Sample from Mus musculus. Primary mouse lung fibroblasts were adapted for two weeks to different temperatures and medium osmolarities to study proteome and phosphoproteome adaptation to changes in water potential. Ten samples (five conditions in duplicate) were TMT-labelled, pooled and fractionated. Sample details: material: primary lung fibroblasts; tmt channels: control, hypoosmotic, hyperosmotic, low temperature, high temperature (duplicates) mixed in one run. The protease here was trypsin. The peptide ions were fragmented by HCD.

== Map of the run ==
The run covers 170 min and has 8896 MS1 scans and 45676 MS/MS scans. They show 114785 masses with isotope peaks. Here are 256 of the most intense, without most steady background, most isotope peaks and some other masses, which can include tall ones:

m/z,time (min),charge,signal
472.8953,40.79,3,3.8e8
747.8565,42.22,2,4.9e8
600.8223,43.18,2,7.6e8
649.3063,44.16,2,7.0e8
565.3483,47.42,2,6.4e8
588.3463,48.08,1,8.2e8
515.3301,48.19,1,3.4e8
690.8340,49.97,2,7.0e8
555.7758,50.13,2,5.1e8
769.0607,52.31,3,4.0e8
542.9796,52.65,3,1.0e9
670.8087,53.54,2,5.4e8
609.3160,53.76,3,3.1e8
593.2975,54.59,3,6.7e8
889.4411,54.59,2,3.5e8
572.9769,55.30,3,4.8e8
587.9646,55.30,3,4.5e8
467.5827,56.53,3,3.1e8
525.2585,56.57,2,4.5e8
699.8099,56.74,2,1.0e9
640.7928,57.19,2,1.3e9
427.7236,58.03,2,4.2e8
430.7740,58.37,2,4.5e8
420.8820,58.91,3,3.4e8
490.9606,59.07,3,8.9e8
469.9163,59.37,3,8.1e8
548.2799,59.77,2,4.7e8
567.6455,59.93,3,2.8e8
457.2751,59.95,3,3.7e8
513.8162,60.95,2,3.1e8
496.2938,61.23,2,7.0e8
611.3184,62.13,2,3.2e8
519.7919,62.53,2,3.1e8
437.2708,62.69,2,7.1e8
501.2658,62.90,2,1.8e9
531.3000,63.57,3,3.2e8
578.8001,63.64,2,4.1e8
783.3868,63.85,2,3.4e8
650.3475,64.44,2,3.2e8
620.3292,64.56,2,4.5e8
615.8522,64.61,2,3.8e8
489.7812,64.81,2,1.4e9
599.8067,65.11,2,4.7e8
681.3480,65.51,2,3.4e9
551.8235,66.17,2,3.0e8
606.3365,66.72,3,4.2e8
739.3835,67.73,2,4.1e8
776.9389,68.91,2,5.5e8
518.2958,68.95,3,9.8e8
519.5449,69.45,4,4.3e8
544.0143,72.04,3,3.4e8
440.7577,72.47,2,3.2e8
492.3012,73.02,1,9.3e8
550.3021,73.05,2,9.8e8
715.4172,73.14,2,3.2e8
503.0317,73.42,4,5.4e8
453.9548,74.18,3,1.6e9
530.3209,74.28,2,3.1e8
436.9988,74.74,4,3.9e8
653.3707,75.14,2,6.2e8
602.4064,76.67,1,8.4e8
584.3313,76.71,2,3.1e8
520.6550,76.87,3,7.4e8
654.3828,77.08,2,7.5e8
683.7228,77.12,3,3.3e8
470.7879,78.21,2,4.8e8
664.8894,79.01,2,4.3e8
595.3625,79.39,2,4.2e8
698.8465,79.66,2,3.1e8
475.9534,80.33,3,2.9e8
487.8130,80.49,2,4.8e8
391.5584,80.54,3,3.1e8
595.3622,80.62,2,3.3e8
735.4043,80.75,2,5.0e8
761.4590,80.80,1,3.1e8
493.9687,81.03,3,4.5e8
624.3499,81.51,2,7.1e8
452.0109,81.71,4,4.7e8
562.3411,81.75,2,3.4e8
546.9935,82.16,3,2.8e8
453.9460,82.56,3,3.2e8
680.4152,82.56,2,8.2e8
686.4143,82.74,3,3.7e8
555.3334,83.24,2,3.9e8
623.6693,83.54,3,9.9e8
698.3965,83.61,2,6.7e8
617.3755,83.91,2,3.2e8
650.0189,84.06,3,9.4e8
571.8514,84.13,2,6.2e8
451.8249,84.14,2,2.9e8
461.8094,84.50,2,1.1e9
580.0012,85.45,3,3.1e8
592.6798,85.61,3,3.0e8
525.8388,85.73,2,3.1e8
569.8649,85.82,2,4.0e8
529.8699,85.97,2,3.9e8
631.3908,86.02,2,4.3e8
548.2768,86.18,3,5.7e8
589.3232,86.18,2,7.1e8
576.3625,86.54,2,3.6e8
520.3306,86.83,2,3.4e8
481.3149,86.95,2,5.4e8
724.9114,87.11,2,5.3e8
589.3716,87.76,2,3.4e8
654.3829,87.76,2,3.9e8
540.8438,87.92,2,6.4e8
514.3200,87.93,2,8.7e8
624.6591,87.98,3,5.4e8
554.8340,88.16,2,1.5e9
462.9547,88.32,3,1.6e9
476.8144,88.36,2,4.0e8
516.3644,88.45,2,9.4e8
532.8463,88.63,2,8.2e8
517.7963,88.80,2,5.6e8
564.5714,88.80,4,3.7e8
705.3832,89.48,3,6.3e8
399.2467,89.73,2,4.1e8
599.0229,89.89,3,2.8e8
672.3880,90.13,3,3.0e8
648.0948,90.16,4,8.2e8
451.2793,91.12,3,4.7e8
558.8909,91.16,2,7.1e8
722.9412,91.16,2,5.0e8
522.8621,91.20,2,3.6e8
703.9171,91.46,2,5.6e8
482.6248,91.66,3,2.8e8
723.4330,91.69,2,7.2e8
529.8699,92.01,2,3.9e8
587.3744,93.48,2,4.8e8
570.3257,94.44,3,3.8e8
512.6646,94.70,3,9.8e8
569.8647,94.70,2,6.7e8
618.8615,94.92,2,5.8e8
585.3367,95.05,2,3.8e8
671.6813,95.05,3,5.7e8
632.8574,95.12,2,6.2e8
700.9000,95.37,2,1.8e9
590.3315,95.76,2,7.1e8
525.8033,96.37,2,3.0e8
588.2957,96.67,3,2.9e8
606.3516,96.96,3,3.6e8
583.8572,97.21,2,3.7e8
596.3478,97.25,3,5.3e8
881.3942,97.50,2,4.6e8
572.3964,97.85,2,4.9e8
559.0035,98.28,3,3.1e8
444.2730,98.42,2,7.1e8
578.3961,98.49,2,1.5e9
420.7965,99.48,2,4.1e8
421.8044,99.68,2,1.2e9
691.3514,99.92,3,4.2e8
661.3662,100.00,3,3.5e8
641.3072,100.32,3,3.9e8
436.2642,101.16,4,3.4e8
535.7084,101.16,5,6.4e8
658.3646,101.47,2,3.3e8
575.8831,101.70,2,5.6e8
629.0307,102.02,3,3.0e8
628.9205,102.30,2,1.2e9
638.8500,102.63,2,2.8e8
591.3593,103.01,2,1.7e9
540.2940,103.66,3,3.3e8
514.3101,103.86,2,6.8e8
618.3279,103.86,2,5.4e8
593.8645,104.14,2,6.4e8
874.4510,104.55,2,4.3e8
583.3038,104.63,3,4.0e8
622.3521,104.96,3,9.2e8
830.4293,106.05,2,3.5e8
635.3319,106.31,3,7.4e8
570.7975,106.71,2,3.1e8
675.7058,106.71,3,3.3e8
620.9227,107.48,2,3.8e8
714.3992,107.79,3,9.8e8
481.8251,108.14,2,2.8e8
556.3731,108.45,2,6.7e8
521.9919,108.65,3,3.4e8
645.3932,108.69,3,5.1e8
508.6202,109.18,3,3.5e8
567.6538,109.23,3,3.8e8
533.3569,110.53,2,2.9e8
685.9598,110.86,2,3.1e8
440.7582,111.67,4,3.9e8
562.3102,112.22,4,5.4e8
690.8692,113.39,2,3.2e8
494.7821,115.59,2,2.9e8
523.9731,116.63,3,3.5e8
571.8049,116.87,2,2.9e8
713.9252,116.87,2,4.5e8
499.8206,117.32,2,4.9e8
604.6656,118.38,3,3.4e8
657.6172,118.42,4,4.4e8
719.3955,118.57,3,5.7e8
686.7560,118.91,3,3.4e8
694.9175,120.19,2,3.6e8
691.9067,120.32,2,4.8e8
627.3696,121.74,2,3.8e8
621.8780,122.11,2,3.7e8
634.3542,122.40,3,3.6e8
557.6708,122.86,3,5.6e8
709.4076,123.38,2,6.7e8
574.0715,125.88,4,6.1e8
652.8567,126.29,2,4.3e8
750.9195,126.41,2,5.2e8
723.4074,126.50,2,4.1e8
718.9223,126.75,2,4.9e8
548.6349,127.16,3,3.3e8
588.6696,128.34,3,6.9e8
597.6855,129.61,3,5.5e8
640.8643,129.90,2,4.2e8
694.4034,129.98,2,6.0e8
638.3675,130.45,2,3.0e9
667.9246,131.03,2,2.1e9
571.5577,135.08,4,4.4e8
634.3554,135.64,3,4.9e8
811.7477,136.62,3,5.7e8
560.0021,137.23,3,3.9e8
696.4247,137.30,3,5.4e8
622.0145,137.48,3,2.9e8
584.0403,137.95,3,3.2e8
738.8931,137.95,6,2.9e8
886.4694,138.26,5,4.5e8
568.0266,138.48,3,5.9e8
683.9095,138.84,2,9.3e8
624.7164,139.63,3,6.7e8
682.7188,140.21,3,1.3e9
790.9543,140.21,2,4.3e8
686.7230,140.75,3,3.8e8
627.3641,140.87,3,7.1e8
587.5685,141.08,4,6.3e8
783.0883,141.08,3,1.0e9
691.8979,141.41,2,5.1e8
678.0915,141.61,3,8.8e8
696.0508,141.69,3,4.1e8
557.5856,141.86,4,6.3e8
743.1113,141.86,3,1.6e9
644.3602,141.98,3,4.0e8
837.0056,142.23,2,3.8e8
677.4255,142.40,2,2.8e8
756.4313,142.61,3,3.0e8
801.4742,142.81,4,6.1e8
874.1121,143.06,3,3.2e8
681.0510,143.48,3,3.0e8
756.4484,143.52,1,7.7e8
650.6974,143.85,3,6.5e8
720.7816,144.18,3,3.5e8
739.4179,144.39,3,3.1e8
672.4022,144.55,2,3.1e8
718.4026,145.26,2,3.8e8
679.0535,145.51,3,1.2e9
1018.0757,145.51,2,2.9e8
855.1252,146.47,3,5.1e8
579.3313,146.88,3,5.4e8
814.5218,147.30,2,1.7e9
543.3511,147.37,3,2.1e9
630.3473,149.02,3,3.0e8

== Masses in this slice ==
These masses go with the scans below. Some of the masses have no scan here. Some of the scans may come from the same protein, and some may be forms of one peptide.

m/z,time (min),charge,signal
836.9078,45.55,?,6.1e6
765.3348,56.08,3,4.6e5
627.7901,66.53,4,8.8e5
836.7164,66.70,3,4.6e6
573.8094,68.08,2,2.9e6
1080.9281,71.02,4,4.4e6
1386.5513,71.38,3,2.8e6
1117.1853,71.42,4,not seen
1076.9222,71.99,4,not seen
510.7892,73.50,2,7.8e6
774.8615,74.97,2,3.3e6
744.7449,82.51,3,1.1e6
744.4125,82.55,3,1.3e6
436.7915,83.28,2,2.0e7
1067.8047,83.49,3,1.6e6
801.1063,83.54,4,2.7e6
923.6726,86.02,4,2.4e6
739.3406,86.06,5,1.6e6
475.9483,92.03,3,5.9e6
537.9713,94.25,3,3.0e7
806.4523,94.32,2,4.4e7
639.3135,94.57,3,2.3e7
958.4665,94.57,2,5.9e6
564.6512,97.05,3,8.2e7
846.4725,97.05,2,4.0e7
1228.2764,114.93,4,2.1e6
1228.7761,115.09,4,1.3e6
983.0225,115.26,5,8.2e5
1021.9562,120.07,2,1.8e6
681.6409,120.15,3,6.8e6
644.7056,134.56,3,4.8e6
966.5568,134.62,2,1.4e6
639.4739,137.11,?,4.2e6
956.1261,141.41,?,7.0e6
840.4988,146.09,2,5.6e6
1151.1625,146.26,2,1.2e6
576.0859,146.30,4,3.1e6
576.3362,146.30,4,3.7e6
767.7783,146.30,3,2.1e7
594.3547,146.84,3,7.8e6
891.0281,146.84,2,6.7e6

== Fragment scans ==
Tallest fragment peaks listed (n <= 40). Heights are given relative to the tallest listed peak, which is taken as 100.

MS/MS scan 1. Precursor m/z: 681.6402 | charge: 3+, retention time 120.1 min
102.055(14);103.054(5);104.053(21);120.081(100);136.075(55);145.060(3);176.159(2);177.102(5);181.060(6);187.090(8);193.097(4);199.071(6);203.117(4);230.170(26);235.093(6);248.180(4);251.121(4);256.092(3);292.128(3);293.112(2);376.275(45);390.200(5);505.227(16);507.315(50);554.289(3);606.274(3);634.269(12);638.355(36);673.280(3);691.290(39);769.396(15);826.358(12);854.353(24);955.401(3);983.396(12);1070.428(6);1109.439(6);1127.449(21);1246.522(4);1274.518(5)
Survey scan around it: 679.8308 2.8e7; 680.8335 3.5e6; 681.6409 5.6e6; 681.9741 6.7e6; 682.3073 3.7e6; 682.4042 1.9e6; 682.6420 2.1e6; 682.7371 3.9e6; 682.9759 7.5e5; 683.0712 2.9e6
Peaks accounted for:
376.275	y1
507.315	y2
638.355	y3
769.396	y4
390.200	b1
505.227	b2
634.269	b3
691.290	b4
854.353	b5
983.396	b6
1070.428	b7
1127.449	b8
1274.518	b9
673.280	b4-H2O
1109.439	b8-H2O
606.274	a3
826.358	a5
955.401	a6
1246.522	a9
145.060	internal-SG
292.128	internal-SGF
293.112	internal-YE
102.055	immonium E
104.053	immonium M
120.081	immonium F
136.075	immonium Y
230.170	tag ion
Putative peptide: (tmt)-C(cam)DEGYESGFMMMK(tmt)
Posterior probability: 0.99
Protein: Fibrillin-1 (Fbn1, Q61554)

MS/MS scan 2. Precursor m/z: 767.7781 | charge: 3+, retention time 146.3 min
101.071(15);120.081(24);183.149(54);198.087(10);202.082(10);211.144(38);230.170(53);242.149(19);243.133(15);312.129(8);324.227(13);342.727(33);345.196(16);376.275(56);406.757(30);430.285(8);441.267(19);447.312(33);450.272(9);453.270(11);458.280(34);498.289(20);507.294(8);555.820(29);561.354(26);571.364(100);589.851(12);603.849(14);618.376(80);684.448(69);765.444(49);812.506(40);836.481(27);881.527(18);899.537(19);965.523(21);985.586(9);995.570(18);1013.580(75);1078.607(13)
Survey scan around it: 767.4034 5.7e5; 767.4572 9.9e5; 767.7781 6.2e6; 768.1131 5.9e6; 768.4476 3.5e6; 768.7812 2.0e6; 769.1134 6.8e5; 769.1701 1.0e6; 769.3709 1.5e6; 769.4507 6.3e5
Peaks accounted for:
376.275	y1
447.312	y2
561.354	y3
618.376	y4
765.444	y5
836.481	y6
965.523	y7
1078.607	y8
345.196	b1
458.280	b2
571.364	b3
684.448	b4
812.506	b5
899.537	b6
1013.580	b7
881.527	b6-H2O
995.570	b7-H2O
430.285	a2
985.586	a7
183.149	internal-PL-CO
202.082	internal-SN
211.144	internal-PL
242.149	internal-LQ
243.133	internal-LE
324.227	internal-PLL
453.270	internal-PLLE
101.071	immonium Q
120.081	immonium F
230.170	tag ion
Putative peptide: (tmt)-DIILQSNPLLEAFGNAK(tmt)
Posterior probability: 0.99
Protein: Unconventional myosin-Ie (Myo1e, E9Q634) (or a close relative)

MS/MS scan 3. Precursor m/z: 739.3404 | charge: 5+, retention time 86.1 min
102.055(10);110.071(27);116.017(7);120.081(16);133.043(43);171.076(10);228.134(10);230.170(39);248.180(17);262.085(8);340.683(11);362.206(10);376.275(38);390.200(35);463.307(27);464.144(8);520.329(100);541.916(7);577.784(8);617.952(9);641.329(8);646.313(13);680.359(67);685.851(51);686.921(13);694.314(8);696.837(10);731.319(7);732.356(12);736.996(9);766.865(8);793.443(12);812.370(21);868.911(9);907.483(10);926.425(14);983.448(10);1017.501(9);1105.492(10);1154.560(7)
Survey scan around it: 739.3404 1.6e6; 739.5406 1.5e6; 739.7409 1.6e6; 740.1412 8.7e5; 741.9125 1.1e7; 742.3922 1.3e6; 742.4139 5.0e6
Peaks accounted for:
376.275	y1
463.307	y2
520.329	y3
680.359	y4
340.683	y4++
793.443	y5
907.483	y6
390.200	b1
641.329	b4
1017.501	b7
1154.560	b8
577.784	b8++
646.313	b9++
696.837	b10++
732.356	b11++
812.370	b12++
541.916	b12+++
868.911	b13++
926.425	b14++
617.952	b14+++
983.448	b15++
736.996	b17+++
362.206	a1
228.134	internal-IN
262.085	internal-C(cam)T
464.144	internal-C(cam)TSD
102.055	immonium E
110.071	immonium H
120.081	immonium F
133.043	immonium C(cam)
230.170	tag ion
Putative peptide: (tmt)-C(cam)PPGFTQHHTAC(cam)IDNNEC(cam)TSDINLC(cam)GSK(tmt) picked at isotope +1
Posterior probability: 0.90
Alternatives: (tmt)-C(cam)PPGFTQHHTAC(cam)IDNN(deam)EC(cam)TSDINLC(cam)GSK(tmt) 0.05
Protein: Fibrillin-1 (Fbn1, Q61554)

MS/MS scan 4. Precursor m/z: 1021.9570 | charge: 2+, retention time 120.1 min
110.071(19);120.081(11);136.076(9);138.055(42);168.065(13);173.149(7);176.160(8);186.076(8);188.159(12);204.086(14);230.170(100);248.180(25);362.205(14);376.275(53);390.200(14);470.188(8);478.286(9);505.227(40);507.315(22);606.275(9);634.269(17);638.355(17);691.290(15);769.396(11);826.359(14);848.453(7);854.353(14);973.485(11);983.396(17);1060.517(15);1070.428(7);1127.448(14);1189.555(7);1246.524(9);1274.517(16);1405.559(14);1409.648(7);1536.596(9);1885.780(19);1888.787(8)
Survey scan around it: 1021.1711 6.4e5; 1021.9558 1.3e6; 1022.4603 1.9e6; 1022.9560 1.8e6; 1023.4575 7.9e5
Same neutral mass as scan 1, at another charge and at about the same time. The peaks in common include scan 1's b6, b7, b8, b9, y1, y2, y3 and y4.
Peaks accounted for:
376.275	y1
507.315	y2
638.355	y3
769.396	y4
973.485	y6
1060.517	y7
1189.555	y8
1409.648	y10
390.200	b1
505.227	b2
634.269	b3
691.290	b4
854.353	b5
983.396	b6
1070.428	b7
1127.448	b8
1274.517	b9
1405.559	b10
1536.596	b11
362.205	a1
606.275	a3
826.359	a5
1246.524	a9
120.081	immonium F
136.076	immonium Y
230.170	tag ion
Putative peptide: (tmt)-C(cam)DEGYESGFMMMK(tmt)
Posterior probability: 0.99
Protein: Fibrillin-1 (Fbn1, Q61554)

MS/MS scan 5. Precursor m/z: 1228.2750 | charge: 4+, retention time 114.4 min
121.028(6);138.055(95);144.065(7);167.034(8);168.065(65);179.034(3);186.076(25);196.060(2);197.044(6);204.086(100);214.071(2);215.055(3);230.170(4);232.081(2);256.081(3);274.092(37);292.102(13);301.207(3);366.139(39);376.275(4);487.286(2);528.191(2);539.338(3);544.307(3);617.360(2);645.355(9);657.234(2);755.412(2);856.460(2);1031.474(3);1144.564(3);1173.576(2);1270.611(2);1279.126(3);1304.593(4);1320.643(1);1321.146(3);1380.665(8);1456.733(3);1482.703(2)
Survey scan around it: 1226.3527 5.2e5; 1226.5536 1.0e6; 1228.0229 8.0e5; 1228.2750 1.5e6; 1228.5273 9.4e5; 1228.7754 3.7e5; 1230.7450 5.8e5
Peaks accounted for:
376.275	y1
539.338	y2
755.412	y4
856.460	y5
301.207	b1
487.286	b2
544.307	b3
645.355	b4
1031.474	b7
1144.564	b8
1304.593	b9
617.360	a4
138.055	ox HexNAc fragment
144.065	ox HexNAc fragment
168.065	ox HexNAc-2H2O
186.076	ox HexNAc-H2O
204.086	ox HexNAc
366.139	ox HexHexNAc
528.191	ox Hex2HexNAc
1279.126	Y0++
1380.665	Y1++
230.170	tag ion
Putative peptide: (tmt)-AWGTPC(cam)ELC(cam)PSVNTSEYK(tmt) with an N-glycan of about 2353 Da, composition not settled
Posterior probability: 0.90
Protein: Fibrillin-1 (Fbn1, Q61554)

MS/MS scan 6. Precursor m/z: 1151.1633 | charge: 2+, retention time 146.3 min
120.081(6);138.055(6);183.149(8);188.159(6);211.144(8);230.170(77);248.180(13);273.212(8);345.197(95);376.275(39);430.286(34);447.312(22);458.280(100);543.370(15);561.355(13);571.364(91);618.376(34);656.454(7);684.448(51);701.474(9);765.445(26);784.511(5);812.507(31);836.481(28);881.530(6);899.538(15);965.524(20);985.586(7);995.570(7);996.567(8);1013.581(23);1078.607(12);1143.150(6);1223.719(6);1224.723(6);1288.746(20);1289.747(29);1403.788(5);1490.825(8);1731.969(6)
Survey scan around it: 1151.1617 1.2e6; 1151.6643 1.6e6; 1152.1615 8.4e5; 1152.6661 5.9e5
The same neutral mass as scan 2, at another charge and at about the same time. Recurring here: that scan's y1, y2, y3, y4, y5, y6, y7 and y8.
Peaks accounted for:
376.275	y1
447.312	y2
561.355	y3
618.376	y4
765.445	y5
836.481	y6
965.524	y7
1078.607	y8
1288.746	y10
345.197	b1
458.280	b2
571.364	b3
684.448	b4
812.507	b5
899.538	b6
1013.581	b7
1223.719	b9
881.530	b6-H2O
995.570	b7-H2O
430.286	a2
543.370	a3
656.454	a4
784.511	a5
985.586	a7
183.149	internal-PL-CO
211.144	internal-PL
120.081	immonium F
230.170	tag ion
996.567	b7-H2O 13C
1224.723	b9 13C
1289.747	y10 13C
Putative peptide: (tmt)-DIILQSNPLLEAFGNAK(tmt)
Posterior probability: 0.99
Protein: Unconventional myosin-Ie (Myo1e, E9Q634) (or a close relative)

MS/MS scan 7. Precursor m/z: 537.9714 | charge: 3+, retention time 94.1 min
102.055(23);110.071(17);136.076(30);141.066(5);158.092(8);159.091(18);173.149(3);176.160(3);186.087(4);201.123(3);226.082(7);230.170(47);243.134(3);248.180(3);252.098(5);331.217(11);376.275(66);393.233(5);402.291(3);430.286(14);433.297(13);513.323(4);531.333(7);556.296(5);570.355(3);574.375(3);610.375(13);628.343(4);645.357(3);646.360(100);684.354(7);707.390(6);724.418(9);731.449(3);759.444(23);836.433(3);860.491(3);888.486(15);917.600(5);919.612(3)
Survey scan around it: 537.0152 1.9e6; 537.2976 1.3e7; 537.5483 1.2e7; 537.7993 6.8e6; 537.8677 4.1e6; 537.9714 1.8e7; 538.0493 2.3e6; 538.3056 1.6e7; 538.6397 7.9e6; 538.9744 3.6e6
Peaks accounted for:
376.275	y1
610.375	y3
724.418	y4
331.217	b1
430.286	b2
531.333	b3
646.360	b4
759.444	b5
888.486	b6
707.390	y4-NH3
836.433	y5-NH3
513.323	b3-H2O
402.291	a2
731.449	a5
860.491	a6
158.092	internal-NA-CO
186.087	internal-NA
201.123	internal-VT
243.134	internal-LE
102.055	immonium E
136.076	immonium Y
230.170	tag ion
Putative peptide: (tmt)-TVTDLENAYK(tmt)
Posterior probability: 0.99
Protein: Beta-hexosaminidase subunit beta (Hexb, P20060)

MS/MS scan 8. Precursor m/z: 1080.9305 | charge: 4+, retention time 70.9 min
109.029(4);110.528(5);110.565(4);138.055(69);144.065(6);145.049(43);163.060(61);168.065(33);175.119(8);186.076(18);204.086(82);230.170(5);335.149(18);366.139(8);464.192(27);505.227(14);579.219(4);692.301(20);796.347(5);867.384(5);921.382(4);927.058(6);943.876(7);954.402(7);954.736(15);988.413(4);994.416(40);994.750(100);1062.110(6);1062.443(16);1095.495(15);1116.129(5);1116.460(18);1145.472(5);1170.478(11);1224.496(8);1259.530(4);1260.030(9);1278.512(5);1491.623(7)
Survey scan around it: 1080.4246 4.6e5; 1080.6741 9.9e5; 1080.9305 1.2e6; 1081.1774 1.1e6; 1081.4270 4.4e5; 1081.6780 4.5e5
Peaks accounted for:
175.119	y1
335.149	y2
464.192	y3
579.219	y4
692.301	y5
505.227	b2
796.347	b5
867.384	b6
1095.495	b8
138.055	ox HexNAc fragment
144.065	ox HexNAc fragment
168.065	ox HexNAc-2H2O
186.076	ox HexNAc-H2O
204.086	ox HexNAc
366.139	ox HexHexNAc
994.416	Y1+++
1062.110	Y2+++
1116.129	Y3+++
230.170	tag ion
994.750	Y1+++ 13C
1062.443	Y2+++ 13C
1116.460	Y3+++ 13C
Putative peptide: (tmt)-C(cam)DSGFALDSEERN(HexNAc2Hex7)C(cam)TDIDEC(cam)R picked at isotope +2
Posterior probability: 0.90
Protein: Fibrillin-1 (Fbn1, Q61554)

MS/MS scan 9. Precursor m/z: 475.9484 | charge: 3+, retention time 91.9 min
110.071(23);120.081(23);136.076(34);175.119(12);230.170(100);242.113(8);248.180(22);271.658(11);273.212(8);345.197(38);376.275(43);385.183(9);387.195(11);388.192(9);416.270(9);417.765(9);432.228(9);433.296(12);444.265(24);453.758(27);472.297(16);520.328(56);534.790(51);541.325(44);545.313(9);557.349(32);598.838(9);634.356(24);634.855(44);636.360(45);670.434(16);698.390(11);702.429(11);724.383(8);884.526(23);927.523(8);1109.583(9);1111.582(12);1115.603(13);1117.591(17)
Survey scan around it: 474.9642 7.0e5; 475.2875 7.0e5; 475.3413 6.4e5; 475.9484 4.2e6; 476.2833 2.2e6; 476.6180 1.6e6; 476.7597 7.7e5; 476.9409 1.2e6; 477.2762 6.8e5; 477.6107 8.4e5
Peaks accounted for:
376.275	y1
433.296	y2
520.328	y3
541.325	y8++
345.197	b1
444.265	b2
557.349	b3
670.434	b4
416.270	a2
230.170	tag ion
Putative peptide: (tmt)-DVIIVDSGK(tmt) plus a sodium ion in place of a proton (+21.982 Da), site not determined
Posterior probability: 0.90
Protein: Peptidyl-prolyl cis-trans isomerase B (Ppib, P24369)

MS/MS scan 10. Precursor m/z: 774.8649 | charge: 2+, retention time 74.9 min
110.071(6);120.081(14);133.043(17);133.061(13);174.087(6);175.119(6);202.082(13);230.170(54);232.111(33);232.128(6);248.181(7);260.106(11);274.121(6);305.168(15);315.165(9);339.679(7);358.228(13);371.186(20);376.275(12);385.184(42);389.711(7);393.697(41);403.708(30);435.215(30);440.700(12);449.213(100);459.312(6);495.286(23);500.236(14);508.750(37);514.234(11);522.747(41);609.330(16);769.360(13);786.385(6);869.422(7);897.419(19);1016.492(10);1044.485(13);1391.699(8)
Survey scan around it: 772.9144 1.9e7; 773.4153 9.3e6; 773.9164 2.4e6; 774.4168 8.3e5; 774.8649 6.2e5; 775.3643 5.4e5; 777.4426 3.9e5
Peaks accounted for:
133.061	y1
232.128	y2
358.228	b1
495.286	b2
609.330	b3
769.360	b4
897.419	b5
449.213	b5++
1044.485	b6
522.747	b6++
440.700	b5-NH3++
514.234	b6-NH3++
869.422	a5
1016.492	a6
110.071	immonium H
120.081	immonium F
133.043	immonium C(cam)
230.170	tag ion
Putative peptide: (tmt)-QHNC(cam)QFLC(cam)VN
Posterior probability: 0.99
Protein: Fibrillin-1 (Fbn1, Q61554) (or a close relative)

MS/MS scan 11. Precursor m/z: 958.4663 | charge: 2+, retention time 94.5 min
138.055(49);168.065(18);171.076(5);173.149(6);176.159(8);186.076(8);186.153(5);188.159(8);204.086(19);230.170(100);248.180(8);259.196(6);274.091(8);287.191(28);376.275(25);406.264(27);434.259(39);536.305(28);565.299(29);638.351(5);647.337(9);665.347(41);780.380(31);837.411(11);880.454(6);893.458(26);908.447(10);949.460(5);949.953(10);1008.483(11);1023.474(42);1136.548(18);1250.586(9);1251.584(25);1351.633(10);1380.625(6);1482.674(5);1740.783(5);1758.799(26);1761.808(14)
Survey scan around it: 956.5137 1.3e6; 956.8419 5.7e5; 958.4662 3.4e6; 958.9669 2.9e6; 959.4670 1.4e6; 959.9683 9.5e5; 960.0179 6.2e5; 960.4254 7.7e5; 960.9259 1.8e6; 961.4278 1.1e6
Peaks accounted for:
376.275	y1
536.305	y2
665.347	y3
893.458	y5
1008.483	y6
1250.586	y9
1351.633	y10
1482.674	y11
287.191	b1
434.259	b2
565.299	b3
837.411	b6
908.447	b7
1023.474	b8
1136.548	b9
1251.584	b10
1380.625	b11
647.337	y3-H2O
259.196	a1
406.264	a2
880.454	a7
949.460	precursor-H2O++
949.953	precursor-NH3++
230.170	tag ion
Putative peptide: (tmt)-GFMTNGADIDEC(cam)K(tmt)
Posterior probability: 0.99
Protein: Fibrillin-1 (Fbn1, Q61554)

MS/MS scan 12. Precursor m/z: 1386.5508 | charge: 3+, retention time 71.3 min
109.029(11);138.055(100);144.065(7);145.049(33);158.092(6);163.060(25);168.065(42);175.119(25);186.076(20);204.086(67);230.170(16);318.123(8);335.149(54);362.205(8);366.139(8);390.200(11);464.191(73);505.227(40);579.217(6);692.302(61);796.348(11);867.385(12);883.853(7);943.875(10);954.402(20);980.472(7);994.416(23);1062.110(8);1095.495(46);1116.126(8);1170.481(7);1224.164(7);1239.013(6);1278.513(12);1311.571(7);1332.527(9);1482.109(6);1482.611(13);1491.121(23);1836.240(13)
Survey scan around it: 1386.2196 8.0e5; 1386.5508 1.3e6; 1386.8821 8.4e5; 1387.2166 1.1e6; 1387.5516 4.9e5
Peaks accounted for:
175.119	y1
335.149	y2
464.191	y3
579.217	y4
692.302	y5
390.200	b1
505.227	b2
796.348	b5
867.385	b6
980.472	b7
1095.495	b8
1311.571	b10
158.092	y1-NH3
318.123	y2-NH3
362.205	a1
138.055	ox HexNAc fragment
144.065	ox HexNAc fragment
168.065	ox HexNAc-2H2O
186.076	ox HexNAc-H2O
204.086	ox HexNAc
366.139	ox HexHexNAc
994.416	Y1+++
1062.110	Y2+++
1116.126	Y3+++
1224.164	Y5+++
1491.121	Y1++
230.170	tag ion
Putative peptide: (tmt)-C(cam)DSGFALDSEERN(HexNAc2Hex6)C(cam)TDIDEC(cam)R picked at isotope +1
Posterior probability: 0.90
Protein: Fibrillin-1 (Fbn1, Q61554)

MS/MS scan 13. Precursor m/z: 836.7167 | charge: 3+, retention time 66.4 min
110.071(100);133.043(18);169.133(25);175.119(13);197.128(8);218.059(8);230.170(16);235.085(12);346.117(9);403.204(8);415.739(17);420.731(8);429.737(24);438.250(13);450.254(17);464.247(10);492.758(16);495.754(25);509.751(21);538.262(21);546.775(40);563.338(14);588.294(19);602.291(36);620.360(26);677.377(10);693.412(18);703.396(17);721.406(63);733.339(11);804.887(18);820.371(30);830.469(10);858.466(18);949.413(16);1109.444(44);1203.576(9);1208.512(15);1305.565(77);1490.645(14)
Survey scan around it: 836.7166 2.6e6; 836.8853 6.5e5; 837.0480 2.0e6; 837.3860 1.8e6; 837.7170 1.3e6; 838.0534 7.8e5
Peaks accounted for:
175.119	y1
403.204	y4
733.339	y7
820.371	y8
949.413	y9
1109.444	y10
1208.512	y11
1305.565	y12
1490.645	y14
450.254	b2
563.338	b3
620.360	b4
721.406	b5
858.466	b6
429.737	b6++
509.751	b7++
538.262	b8++
1203.576	b9
602.291	b9++
703.396	b5-H2O
420.731	b6-H2O++
693.412	a5
830.469	a6
169.133	internal-PV-CO
197.128	internal-PV
218.059	internal-C(cam)G
346.117	internal-C(cam)GQ
110.071	immonium H
133.043	immonium C(cam)
230.170	tag ion
Putative peptide: (tmt)-GYIGTHC(cam)GQPVC(cam)ESGC(cam)LNGGR
Posterior probability: 0.99
Protein: Fibrillin-1 (Fbn1, Q61554)

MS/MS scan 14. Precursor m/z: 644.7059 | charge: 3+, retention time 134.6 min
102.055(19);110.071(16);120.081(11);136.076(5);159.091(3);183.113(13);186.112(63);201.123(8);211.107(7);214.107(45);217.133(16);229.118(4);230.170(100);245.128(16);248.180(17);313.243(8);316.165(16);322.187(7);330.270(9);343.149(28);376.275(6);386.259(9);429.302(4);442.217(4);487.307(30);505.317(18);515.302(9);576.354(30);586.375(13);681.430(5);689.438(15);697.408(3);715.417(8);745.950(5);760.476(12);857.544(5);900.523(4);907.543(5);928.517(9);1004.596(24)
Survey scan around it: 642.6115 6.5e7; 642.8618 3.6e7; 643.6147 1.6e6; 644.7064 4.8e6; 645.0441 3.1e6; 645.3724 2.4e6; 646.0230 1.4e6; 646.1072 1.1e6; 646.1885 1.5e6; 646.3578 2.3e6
Peaks accounted for:
505.317	y2
576.354	y3
689.438	y4
760.476	y5
907.543	y6
1004.596	y7
928.517	b5
487.307	y2-H2O
900.523	a5
316.165	internal-PFA
857.544	internal-PFAIAK(tmt)
102.055	immonium E
120.081	immonium F
230.170	tag ion
Putative peptide: (tmt)-IEVEK(succ)PFAIAK(tmt)E
Posterior probability: 0.85
Protein: Peptidyl-prolyl cis-trans isomerase B (Ppib, P24369)

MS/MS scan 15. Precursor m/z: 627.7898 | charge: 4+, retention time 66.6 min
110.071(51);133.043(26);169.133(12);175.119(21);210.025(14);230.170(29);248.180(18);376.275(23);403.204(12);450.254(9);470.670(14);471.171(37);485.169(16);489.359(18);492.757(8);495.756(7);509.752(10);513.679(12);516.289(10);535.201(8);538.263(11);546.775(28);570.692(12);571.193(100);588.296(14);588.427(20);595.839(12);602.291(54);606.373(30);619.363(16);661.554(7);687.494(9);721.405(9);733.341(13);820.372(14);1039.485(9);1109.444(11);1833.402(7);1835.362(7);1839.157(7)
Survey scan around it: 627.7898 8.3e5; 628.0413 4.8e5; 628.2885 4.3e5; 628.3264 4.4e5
Same neutral mass as scan 13, in a different charge state and at about the same time. Shared peaks include that scan's b7++, b8++, b9++, y1, y4, y7, y8 and y10.
Peaks accounted for:
175.119	y1
403.204	y4
516.289	y5
733.341	y7
820.372	y8
1109.444	y10
450.254	b2
721.405	b5
509.752	b7++
538.263	b8++
602.291	b9++
110.071	immonium H
133.043	immonium C(cam)
230.170	tag ion
Putative peptide: (tmt)-GYIGTHC(cam)GQPVC(cam)ESGC(cam)LNGGR
Posterior probability: 0.99
Protein: Fibrillin-1 (Fbn1, Q61554)

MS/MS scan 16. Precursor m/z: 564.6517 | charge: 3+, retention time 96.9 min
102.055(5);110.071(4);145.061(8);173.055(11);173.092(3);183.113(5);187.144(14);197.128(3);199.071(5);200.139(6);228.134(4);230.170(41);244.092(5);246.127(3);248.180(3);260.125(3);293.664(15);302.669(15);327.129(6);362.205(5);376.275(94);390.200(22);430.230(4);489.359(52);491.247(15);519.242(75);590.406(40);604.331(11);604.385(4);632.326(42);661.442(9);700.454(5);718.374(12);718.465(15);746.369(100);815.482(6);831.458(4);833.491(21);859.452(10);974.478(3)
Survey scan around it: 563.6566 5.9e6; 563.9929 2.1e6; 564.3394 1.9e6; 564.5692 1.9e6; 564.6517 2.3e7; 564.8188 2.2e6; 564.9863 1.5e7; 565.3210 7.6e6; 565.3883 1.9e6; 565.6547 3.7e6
Peaks accounted for:
376.275	y1
489.359	y2
590.406	y3
661.442	y4
718.465	y5
833.491	y6
390.200	b1
519.242	b2
632.326	b3
746.369	b4
859.452	b5
974.478	b6
700.454	y5-H2O
815.482	y6-H2O
362.205	a1
491.247	a2
604.331	a3
718.374	a4
831.458	a5
145.061	internal-N(deam)G-CO
173.055	internal-N(deam)G
173.092	internal-AT
200.139	internal-IN-CO
228.134	internal-IN
244.092	internal-N(deam)GA
102.055	immonium E
230.170	tag ion
Putative peptide: (tmt)-C(cam)EININ(deam)GATLK(tmt)
Posterior probability: 0.99
Protein: Fibrillin-1 (Fbn1, Q61554)

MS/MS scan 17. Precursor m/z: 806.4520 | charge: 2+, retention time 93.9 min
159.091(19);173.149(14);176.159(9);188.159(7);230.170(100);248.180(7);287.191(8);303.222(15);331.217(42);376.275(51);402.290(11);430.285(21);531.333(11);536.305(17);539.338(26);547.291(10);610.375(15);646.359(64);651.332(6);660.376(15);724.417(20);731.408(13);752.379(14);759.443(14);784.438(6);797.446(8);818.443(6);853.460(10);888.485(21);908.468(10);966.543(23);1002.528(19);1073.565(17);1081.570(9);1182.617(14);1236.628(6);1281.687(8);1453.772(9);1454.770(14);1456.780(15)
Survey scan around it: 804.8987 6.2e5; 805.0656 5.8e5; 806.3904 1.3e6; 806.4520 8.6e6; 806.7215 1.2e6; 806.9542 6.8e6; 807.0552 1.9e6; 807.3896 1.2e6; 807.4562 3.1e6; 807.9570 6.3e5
Same neutral mass as scan 7, in a different charge state and at about the same time. The peaks in common include scan 7's b2, b3, b4, b5, b6, y1, y3 and y4.
Peaks accounted for:
376.275	y1
539.338	y2
610.375	y3
724.417	y4
853.460	y5
966.543	y6
1081.570	y7
1182.617	y8
1281.687	y9
331.217	b1
430.285	b2
531.333	b3
646.359	b4
759.443	b5
888.485	b6
1002.528	b7
1073.565	b8
1236.628	b9
303.222	a1
402.290	a2
797.446	precursor-H2O++
230.170	tag ion
Putative peptide: (tmt)-TVTDLENAYK(tmt)
Posterior probability: 0.99
Protein: Beta-hexosaminidase subunit beta (Hexb, P20060)

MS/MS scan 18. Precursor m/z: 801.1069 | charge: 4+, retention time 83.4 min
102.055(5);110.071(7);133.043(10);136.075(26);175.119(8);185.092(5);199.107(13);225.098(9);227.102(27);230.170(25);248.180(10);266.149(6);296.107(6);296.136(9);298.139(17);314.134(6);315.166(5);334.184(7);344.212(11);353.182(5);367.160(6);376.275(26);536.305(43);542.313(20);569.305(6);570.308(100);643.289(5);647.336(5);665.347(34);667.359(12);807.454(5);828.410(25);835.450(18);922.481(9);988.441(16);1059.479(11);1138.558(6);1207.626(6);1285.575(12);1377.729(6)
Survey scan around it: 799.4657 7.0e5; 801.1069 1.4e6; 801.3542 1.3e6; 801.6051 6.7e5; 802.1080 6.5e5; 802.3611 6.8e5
Peaks accounted for:
376.275	y1
536.305	y2
665.347	y3
828.410	y4
988.441	y5
1059.479	y6
643.289	y8++
344.212	b2
570.308	b4
667.359	b5
835.450	b7
922.481	b8
1138.558	b10
647.336	y3-H2O
542.313	a4
807.454	a7
185.092	internal-SP
199.107	internal-PE-CO
227.102	internal-PE
266.149	internal-PPA
298.139	internal-PEA
314.134	internal-SPE
315.166	internal-NSL
353.182	internal-PPAS
102.055	immonium E
133.043	immonium C(cam)
136.075	immonium Y
230.170	tag ion
Putative peptide: (tmt)-GGPEPPASSEM(ox)DDNSLSPEAC(cam)YEC(cam)K(tmt)
Posterior probability: 0.99
Protein: Fibrillin-1 (Fbn1, Q61554)

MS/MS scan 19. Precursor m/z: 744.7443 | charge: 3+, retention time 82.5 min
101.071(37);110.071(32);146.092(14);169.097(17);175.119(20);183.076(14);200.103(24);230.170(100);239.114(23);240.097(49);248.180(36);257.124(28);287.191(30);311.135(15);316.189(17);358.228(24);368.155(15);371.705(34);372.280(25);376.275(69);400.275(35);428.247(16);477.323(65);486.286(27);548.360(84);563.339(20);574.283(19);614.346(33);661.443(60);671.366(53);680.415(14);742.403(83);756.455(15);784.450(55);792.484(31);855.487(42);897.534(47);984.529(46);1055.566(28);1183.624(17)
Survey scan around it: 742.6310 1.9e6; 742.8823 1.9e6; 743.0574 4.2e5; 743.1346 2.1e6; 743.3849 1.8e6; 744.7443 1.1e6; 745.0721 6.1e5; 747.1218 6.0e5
Peaks accounted for:
376.275	y1
477.323	y2
548.360	y3
661.443	y4
792.484	y5
358.228	b1
486.286	b2
614.346	b3
742.403	b4
855.487	b5
984.529	b6
1055.566	b7
1183.624	b8
200.103	internal-AQ
257.124	internal-QQ
101.071	immonium Q
230.170	tag ion
Putative peptide: (tmt)-QQQQIEAQQQMLATK(tmt) picked at isotope +1
Posterior probability: 0.98
Protein: Apoptosis-stimulating of p53 protein 2 (Tp53bp2, Q8CG79)

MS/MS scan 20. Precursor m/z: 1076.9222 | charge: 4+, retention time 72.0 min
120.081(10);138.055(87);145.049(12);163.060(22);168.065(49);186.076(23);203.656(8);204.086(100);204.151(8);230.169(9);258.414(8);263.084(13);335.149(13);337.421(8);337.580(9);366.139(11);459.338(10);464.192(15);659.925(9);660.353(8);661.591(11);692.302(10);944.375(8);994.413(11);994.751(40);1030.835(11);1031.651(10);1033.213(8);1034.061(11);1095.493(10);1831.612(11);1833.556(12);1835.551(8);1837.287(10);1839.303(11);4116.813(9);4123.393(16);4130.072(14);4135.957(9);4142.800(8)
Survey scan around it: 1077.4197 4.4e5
Peaks accounted for: no ion series assigned
Putative peptide: unknown

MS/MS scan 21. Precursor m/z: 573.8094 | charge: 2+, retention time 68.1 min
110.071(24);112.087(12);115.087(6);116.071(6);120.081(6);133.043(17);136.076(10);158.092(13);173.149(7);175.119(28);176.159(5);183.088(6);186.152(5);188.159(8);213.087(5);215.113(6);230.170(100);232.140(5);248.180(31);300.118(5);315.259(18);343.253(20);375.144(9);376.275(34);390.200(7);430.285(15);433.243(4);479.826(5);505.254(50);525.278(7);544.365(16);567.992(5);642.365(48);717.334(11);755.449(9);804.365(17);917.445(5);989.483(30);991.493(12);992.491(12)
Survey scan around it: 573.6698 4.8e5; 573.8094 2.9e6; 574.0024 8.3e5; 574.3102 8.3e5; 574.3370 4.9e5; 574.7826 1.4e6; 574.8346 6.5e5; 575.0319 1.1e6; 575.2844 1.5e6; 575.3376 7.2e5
Peaks accounted for:
175.119	y1
232.140	y2
505.254	y4
717.334	y6
804.365	y7
343.253	b1
430.285	b2
642.365	b4
755.449	b5
158.092	y1-NH3
215.113	y2-NH3
375.144	y3-NH3
315.259	a1
300.118	internal-SPD
112.087	immonium R-NH3
133.043	immonium C(cam)
230.170	tag ion
Putative peptide: (tmt)-ISPDLC(cam)GR
Posterior probability: 0.99
Protein: Fibrillin-1 (Fbn1, Q61554)

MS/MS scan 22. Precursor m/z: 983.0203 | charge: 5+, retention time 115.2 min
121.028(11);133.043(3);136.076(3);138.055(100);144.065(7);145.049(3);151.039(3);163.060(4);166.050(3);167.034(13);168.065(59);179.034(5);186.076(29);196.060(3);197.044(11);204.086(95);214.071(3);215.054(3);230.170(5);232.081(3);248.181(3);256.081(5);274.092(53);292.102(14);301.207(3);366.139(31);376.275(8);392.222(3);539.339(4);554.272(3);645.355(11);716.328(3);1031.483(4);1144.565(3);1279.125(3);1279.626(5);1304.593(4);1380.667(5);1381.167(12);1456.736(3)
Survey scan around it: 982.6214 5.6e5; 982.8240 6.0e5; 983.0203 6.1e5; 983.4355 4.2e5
Peaks accounted for:
376.275	y1
539.339	y2
301.207	b1
645.355	b4
1031.483	b7
1144.565	b8
1304.593	b9
138.055	ox HexNAc fragment
144.065	ox HexNAc fragment
168.065	ox HexNAc-2H2O
186.076	ox HexNAc-H2O
204.086	ox HexNAc
366.139	ox HexHexNAc
1279.125	Y0++
1380.667	Y1++
133.043	immonium C(cam)
136.076	immonium Y
230.170	tag ion
1279.626	Y0++ 13C
1381.167	Y1++ 13C
Putative peptide: (tmt)-AWGTPC(cam)ELC(cam)PSVNTSEYK(tmt) plus an N-glycan near 2353 Da; its composition is open, taking the precursor as the M+1 isotope peak
Posterior probability: 0.90
Protein: Fibrillin-1 (Fbn1, Q61554)

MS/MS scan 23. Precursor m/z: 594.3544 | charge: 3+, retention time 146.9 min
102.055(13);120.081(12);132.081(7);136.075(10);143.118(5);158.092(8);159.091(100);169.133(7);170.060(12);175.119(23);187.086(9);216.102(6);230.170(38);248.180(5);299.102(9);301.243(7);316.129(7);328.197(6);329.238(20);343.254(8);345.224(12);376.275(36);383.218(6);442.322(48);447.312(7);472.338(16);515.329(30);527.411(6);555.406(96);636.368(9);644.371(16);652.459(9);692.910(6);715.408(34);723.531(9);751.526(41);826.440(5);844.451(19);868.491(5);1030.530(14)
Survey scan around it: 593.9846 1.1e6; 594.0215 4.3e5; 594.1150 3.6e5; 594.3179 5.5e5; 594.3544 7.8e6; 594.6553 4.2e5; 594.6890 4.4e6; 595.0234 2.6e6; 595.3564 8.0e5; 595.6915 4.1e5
Peaks accounted for:
175.119	y1
345.224	y3
515.329	y5
644.371	y6
715.408	y7
844.451	y8
1030.530	y9
329.238	b1
442.322	b2
555.406	b3
652.459	b4
751.526	b5
158.092	y1-NH3
328.197	y3-NH3
826.440	y8-H2O
301.243	a1
527.411	a3
723.531	a5
316.129	internal-WE
102.055	immonium E
159.091	immonium W
230.170	tag ion
Putative peptide: (tmt)-VLLPVWEAEGLGLR
Posterior probability: 0.99
Protein: E3 ubiquitin-protein ligase HECTD3 (Hectd3, Q3U487)

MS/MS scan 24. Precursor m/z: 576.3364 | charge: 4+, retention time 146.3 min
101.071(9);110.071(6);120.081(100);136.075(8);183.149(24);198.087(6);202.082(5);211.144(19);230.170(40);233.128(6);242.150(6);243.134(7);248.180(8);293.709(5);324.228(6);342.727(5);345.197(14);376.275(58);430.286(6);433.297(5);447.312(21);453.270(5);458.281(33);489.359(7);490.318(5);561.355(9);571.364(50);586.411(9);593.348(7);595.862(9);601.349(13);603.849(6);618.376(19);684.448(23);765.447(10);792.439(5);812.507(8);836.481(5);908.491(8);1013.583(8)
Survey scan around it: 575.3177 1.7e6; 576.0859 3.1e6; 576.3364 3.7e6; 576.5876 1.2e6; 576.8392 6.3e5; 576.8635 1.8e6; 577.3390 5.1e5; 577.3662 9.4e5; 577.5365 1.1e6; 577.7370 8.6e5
Peaks accounted for:
376.275	y1
447.312	y2
561.355	y3
618.376	y4
765.447	y5
836.481	y6
345.197	b1
458.281	b2
571.364	b3
684.448	b4
812.507	b5
1013.583	b7
601.349	y4-NH3
430.286	a2
183.149	internal-PL-CO
202.082	internal-SN
211.144	internal-PL
242.150	internal-LQ
243.134	internal-LE
324.228	internal-PLL
453.270	internal-PLLE
101.071	immonium Q
120.081	immonium F
230.170	tag ion
Putative peptide: (tmt)-DIILQSNPLLEAFGNAK(tmt) picked at isotope +1
Posterior probability: 0.99
Protein: Unconventional myosin-Ie (Myo1e, E9Q634) (or a close relative)

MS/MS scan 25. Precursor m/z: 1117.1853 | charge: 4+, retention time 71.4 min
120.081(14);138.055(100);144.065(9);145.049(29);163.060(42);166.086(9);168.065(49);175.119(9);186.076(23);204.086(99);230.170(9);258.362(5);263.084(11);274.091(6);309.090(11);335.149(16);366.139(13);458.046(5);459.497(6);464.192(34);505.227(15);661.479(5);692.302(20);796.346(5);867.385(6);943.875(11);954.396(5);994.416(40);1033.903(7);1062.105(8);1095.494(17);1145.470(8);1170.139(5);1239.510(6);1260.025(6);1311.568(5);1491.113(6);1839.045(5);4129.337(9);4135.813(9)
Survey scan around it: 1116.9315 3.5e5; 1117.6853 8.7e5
Peaks accounted for:
175.119	y1
335.149	y2
464.192	y3
692.302	y5
505.227	b2
796.346	b5
867.385	b6
1095.494	b8
1311.568	b10
138.055	ox HexNAc fragment
144.065	ox HexNAc fragment
168.065	ox HexNAc-2H2O
186.076	ox HexNAc-H2O
204.086	ox HexNAc
366.139	ox HexHexNAc
994.416	Y1+++
1062.105	Y2+++
1170.139	Y4+++
1491.113	Y1++
120.081	immonium F
230.170	tag ion
Putative peptide: (tmt)-C(cam)DSGFALDSEERNC(cam)TDIDEC(cam)R with an N-glycan of about 1687 Da, composition not settled, taking the precursor as the M+1 isotope peak
Posterior probability: 0.90
Protein: Fibrillin-1 (Fbn1, Q61554)

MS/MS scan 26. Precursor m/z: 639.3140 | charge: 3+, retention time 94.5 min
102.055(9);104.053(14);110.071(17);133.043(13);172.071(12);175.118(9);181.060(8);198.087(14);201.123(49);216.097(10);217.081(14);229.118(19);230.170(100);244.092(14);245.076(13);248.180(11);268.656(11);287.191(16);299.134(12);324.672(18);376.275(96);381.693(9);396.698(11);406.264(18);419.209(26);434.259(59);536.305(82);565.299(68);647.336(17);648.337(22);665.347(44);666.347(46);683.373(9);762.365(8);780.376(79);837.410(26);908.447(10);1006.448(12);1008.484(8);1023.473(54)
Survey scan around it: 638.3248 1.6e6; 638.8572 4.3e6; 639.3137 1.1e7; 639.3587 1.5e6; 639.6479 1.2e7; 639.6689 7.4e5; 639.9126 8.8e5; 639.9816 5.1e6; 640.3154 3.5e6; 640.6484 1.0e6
Same neutral mass as scan 11, in a different charge state and at about the same time. Shared peaks include that scan's b3, b6, b7, b8, y1, y2, y3 and y6.
Peaks accounted for:
376.275	y1
536.305	y2
268.656	y2++
665.347	y3
1008.484	y6
287.191	b1
434.259	b2
565.299	b3
666.347	b4
837.410	b6
908.447	b7
1023.473	b8
647.336	y3-H2O
762.365	y4-H2O
648.337	b4-H2O
1006.448	b8-NH3
406.264	a2
172.071	internal-NG
198.087	internal-TN-H2O
201.123	internal-DI-CO
216.097	internal-TN
217.081	internal-DE-CO
229.118	internal-DI
244.092	internal-GAD
245.076	internal-DE
102.055	immonium E
104.053	immonium M
133.043	immonium C(cam)
230.170	tag ion
Putative peptide: (tmt)-GFMTNGADIDEC(cam)K(tmt)
Posterior probability: 0.99
Protein: Fibrillin-1 (Fbn1, Q61554)

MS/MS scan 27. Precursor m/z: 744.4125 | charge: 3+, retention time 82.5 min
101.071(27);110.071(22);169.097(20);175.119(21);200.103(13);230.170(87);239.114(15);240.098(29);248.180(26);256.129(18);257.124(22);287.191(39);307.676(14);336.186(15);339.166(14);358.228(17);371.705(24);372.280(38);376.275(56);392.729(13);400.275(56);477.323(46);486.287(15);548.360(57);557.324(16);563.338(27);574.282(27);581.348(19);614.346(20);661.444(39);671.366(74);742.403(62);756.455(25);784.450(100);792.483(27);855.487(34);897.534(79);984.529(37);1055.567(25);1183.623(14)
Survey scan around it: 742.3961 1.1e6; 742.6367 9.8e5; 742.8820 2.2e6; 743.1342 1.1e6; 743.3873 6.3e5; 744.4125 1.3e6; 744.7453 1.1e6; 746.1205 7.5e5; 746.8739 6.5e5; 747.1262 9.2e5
Peaks accounted for:
376.275	y1
477.323	y2
548.360	y3
661.444	y4
792.483	y5
358.228	b1
486.287	b2
614.346	b3
742.403	b4
855.487	b5
984.529	b6
1055.567	b7
1183.623	b8
101.071	immonium Q
230.170	tag ion
Putative peptide: (tmt)-QQQQIEAQQQMLATK(tmt)
Posterior probability: 0.99
Protein: Apoptosis-stimulating of p53 protein 2 (Tp53bp2, Q8CG79)

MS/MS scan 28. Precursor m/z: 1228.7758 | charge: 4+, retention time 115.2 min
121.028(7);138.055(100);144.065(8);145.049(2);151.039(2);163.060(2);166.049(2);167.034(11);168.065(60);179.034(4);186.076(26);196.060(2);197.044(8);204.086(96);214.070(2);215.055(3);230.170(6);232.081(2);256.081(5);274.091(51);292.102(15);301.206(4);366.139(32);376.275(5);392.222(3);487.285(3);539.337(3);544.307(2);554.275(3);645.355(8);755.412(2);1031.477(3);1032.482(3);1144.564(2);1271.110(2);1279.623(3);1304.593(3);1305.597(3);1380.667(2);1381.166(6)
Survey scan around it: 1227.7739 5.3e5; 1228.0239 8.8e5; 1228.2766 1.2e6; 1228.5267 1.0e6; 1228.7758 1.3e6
Peaks accounted for: no ion series assigned
Putative peptide: no reliable match

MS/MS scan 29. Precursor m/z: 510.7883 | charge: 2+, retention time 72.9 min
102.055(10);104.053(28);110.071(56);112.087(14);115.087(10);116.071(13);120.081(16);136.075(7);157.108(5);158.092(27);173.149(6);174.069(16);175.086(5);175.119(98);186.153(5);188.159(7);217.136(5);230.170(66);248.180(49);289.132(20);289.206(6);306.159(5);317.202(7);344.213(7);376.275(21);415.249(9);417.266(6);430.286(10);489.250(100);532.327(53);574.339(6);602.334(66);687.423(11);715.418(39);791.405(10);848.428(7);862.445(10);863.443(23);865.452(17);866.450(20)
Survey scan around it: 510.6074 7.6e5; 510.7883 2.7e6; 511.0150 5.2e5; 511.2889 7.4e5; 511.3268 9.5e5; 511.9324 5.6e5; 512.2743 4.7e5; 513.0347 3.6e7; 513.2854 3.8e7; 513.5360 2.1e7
Peaks accounted for:
175.119	y1
306.159	y2
532.327	y4
317.202	b1
489.250	b3
602.334	b4
715.418	b5
157.108	y1-H2O
158.092	y1-NH3
289.132	y2-NH3
289.206	a1
574.339	a4
687.423	a5
104.053	immonium M
112.087	immonium R-NH3
230.170	tag ion
Putative peptide: (tmt)-SGDLLMR
Posterior probability: 0.98
Protein: Pleckstrin homology domain-containing family A member 2 (Plekha2, Q9ERS5)

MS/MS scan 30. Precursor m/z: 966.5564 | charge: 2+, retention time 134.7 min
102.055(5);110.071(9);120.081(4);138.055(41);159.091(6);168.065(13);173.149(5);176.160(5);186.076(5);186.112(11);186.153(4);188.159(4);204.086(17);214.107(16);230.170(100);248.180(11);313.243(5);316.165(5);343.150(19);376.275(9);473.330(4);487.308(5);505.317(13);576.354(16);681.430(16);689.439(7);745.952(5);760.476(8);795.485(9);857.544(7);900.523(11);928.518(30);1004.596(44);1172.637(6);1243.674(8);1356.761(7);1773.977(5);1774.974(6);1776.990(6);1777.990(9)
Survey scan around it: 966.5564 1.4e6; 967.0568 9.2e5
Peaks accounted for:
505.317	y2
576.354	y3
689.439	y4
760.476	y5
1004.596	y7
928.518	b5
1172.637	b7
1243.674	b8
1356.761	b9
487.308	y2-H2O
900.523	a5
316.165	internal-PFA
857.544	internal-PFAIAK(tmt)
102.055	immonium E
120.081	immonium F
230.170	tag ion
Putative peptide: (tmt)-IEVEK(succ)PFAIAK(tmt)E
Posterior probability: 0.40
Protein: Peptidyl-prolyl cis-trans isomerase B (Ppib, P24369), if the peptide is right

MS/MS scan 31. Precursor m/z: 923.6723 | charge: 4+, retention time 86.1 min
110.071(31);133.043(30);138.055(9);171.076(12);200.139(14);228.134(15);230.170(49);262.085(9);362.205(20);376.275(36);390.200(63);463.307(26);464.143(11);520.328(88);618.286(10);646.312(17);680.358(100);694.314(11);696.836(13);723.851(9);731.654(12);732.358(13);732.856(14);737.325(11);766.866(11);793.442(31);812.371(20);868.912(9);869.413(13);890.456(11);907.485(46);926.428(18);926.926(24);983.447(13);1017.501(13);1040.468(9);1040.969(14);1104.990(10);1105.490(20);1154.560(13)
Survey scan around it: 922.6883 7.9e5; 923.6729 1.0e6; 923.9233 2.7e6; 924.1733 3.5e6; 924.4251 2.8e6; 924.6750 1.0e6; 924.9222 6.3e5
Peaks accounted for:
376.275	y1
463.307	y2
520.328	y3
680.358	y4
793.442	y5
907.485	y6
390.200	b1
1017.501	b7
1154.560	b8
646.312	b9++
696.836	b10++
732.358	b11++
812.371	b12++
868.912	b13++
926.428	b14++
983.447	b15++
1040.468	b16++
1104.990	b17++
890.456	y6-NH3
362.205	a1
200.139	internal-IN-CO
228.134	internal-IN
262.085	internal-C(cam)T
464.143	internal-C(cam)TSD
110.071	immonium H
133.043	immonium C(cam)
230.170	tag ion
732.856	b11++ 13C
869.413	b13++ 13C
926.926	b14++ 13C
1040.969	b16++ 13C
1105.490	b17++ 13C
Putative peptide: (tmt)-C(cam)PPGFTQHHTAC(cam)IDNNEC(cam)TSDINLC(cam)GSK(tmt)
Posterior probability: 0.99
Protein: Fibrillin-1 (Fbn1, Q61554)

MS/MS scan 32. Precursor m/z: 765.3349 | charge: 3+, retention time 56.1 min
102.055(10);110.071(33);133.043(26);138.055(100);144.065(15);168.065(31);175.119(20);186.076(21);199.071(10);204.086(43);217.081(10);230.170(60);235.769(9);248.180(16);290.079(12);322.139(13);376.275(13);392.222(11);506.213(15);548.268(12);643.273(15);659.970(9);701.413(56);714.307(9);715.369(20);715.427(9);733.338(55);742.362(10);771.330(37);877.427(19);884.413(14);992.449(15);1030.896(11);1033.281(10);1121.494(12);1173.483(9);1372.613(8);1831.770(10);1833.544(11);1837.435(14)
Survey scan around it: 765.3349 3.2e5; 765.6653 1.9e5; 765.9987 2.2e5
Peaks accounted for:
175.119	y1
506.213	y4
643.273	y5
322.139	y5++
714.307	y6
771.330	y7
884.413	y8
1173.483	y10
548.268	b3
877.427	b6
992.449	b7
1121.494	b8
102.055	immonium E
110.071	immonium H
133.043	immonium C(cam)
230.170	tag ion
Putative peptide: (tmt)-TGC(cam)TDIN(deam)EC(cam)EIGAHNC(cam)GR
Posterior probability: 0.85
Protein: Fibrillin-1 (Fbn1, Q61554)

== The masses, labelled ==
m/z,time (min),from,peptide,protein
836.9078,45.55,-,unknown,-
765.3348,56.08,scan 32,(tmt)-TGC(cam)TDIN(deam)EC(cam)EIGAHNC(cam)GR,Fbn1
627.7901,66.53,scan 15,(tmt)-GYIGTHC(cam)GQPVC(cam)ESGC(cam)LNGGR,Fbn1
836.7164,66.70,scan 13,(tmt)-GYIGTHC(cam)GQPVC(cam)ESGC(cam)LNGGR,Fbn1
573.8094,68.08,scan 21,(tmt)-ISPDLC(cam)GR,Fbn1
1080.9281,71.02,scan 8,(tmt)-C(cam)DSGFALDSEERN(HexNAc2Hex7)C(cam)TDIDEC(cam)R picked at isotope +2,Fbn1
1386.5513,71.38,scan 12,(tmt)-C(cam)DSGFALDSEERN(HexNAc2Hex6)C(cam)TDIDEC(cam)R picked at isotope +1,Fbn1
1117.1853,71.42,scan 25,"(tmt)-C(cam)DSGFALDSEERNC(cam)TDIDEC(cam)R carrying about 1687 Da of N-glycan of unsettled composition, taking the precursor as the M+1 isotope peak",Fbn1
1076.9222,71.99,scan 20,unknown,-
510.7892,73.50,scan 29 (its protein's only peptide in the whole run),(tmt)-SGDLLMR,Plekha2 (rests on one peptide)
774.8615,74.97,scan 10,(tmt)-QHNC(cam)QFLC(cam)VN,Fbn1 (or a close relative)
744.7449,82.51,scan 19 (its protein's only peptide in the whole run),(tmt)-QQQQIEAQQQMLATK(tmt) picked at isotope +1,Tp53bp2 (rests on one peptide)
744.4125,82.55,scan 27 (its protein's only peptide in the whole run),(tmt)-QQQQIEAQQQMLATK(tmt),Tp53bp2 (rests on one peptide)
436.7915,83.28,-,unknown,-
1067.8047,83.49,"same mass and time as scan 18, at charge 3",(tmt)-GGPEPPASSEM(ox)DDNSLSPEAC(cam)YEC(cam)K(tmt),Fbn1
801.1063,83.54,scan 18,(tmt)-GGPEPPASSEM(ox)DDNSLSPEAC(cam)YEC(cam)K(tmt),Fbn1
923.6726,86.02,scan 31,(tmt)-C(cam)PPGFTQHHTAC(cam)IDNNEC(cam)TSDINLC(cam)GSK(tmt),Fbn1
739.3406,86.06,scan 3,(tmt)-C(cam)PPGFTQHHTAC(cam)IDNNEC(cam)TSDINLC(cam)GSK(tmt) picked at isotope +1,Fbn1
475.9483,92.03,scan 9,(tmt)-DVIIVDSGK(tmt) with a sodium ion in place of a proton (+21.982 Da); the site is not settled,Ppib
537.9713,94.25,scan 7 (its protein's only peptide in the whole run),(tmt)-TVTDLENAYK(tmt),Hexb (rests on one peptide)
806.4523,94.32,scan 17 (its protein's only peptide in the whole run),(tmt)-TVTDLENAYK(tmt),Hexb (rests on one peptide)
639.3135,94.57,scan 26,(tmt)-GFMTNGADIDEC(cam)K(tmt),Fbn1
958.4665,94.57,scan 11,(tmt)-GFMTNGADIDEC(cam)K(tmt),Fbn1
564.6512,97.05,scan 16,(tmt)-C(cam)EININ(deam)GATLK(tmt),Fbn1
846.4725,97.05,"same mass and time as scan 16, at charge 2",(tmt)-C(cam)EININ(deam)GATLK(tmt),Fbn1
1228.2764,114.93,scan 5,"(tmt)-AWGTPC(cam)ELC(cam)PSVNTSEYK(tmt), glycosylated (about 2353 Da of glycan, composition uncertain)",Fbn1
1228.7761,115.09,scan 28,unknown,-
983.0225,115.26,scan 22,"(tmt)-AWGTPC(cam)ELC(cam)PSVNTSEYK(tmt) carrying about 2353 Da of N-glycan of unsettled composition, taking the precursor as the M+1 isotope peak",Fbn1
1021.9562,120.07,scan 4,(tmt)-C(cam)DEGYESGFMMMK(tmt),Fbn1
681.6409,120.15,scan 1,(tmt)-C(cam)DEGYESGFMMMK(tmt),Fbn1
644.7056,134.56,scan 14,(tmt)-IEVEK(succ)PFAIAK(tmt)E,Ppib
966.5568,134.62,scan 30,(tmt)-IEVEK(succ)PFAIAK(tmt)E (only a guess),"Ppib, if the peptide is right"
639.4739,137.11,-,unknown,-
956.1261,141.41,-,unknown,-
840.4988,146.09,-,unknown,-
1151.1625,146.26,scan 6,(tmt)-DIILQSNPLLEAFGNAK(tmt),Myo1e (or a close relative)
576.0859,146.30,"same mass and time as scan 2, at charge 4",(tmt)-DIILQSNPLLEAFGNAK(tmt),Myo1e (or a close relative)
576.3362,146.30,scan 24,(tmt)-DIILQSNPLLEAFGNAK(tmt) picked at isotope +1,Myo1e (or a close relative)
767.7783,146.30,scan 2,(tmt)-DIILQSNPLLEAFGNAK(tmt),Myo1e (or a close relative)
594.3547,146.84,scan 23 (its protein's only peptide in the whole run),(tmt)-VLLPVWEAEGLGLR,Hectd3 (rests on one peptide)
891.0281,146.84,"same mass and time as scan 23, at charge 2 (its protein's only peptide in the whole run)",(tmt)-VLLPVWEAEGLGLR,Hectd3 (rests on one peptide)

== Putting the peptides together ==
- Scans 1, 3, 4, 5, 8, 10, 11, 12, 13, 15, 16, 18, 21, 22, 25, 26, 31 and 32: 11 peptides of Fibrillin-1 (Fbn1, Q61554). These scans cover residues 139-159, 864-874, 1057-1085, 1099-1111, 1320-1337, 1571-1588, 2397-2409, 2495-2504, 2513-2540 and 2697-2721 of its 2873 residues. 1 of the peptides could also come from a close relative.
- Scans 9 and 14: 2 peptides of Peptidyl-prolyl cis-trans isomerase B (Ppib, P24369). These scans cover residues 196-216 of its 216 residues. Scan 30 may belong here too.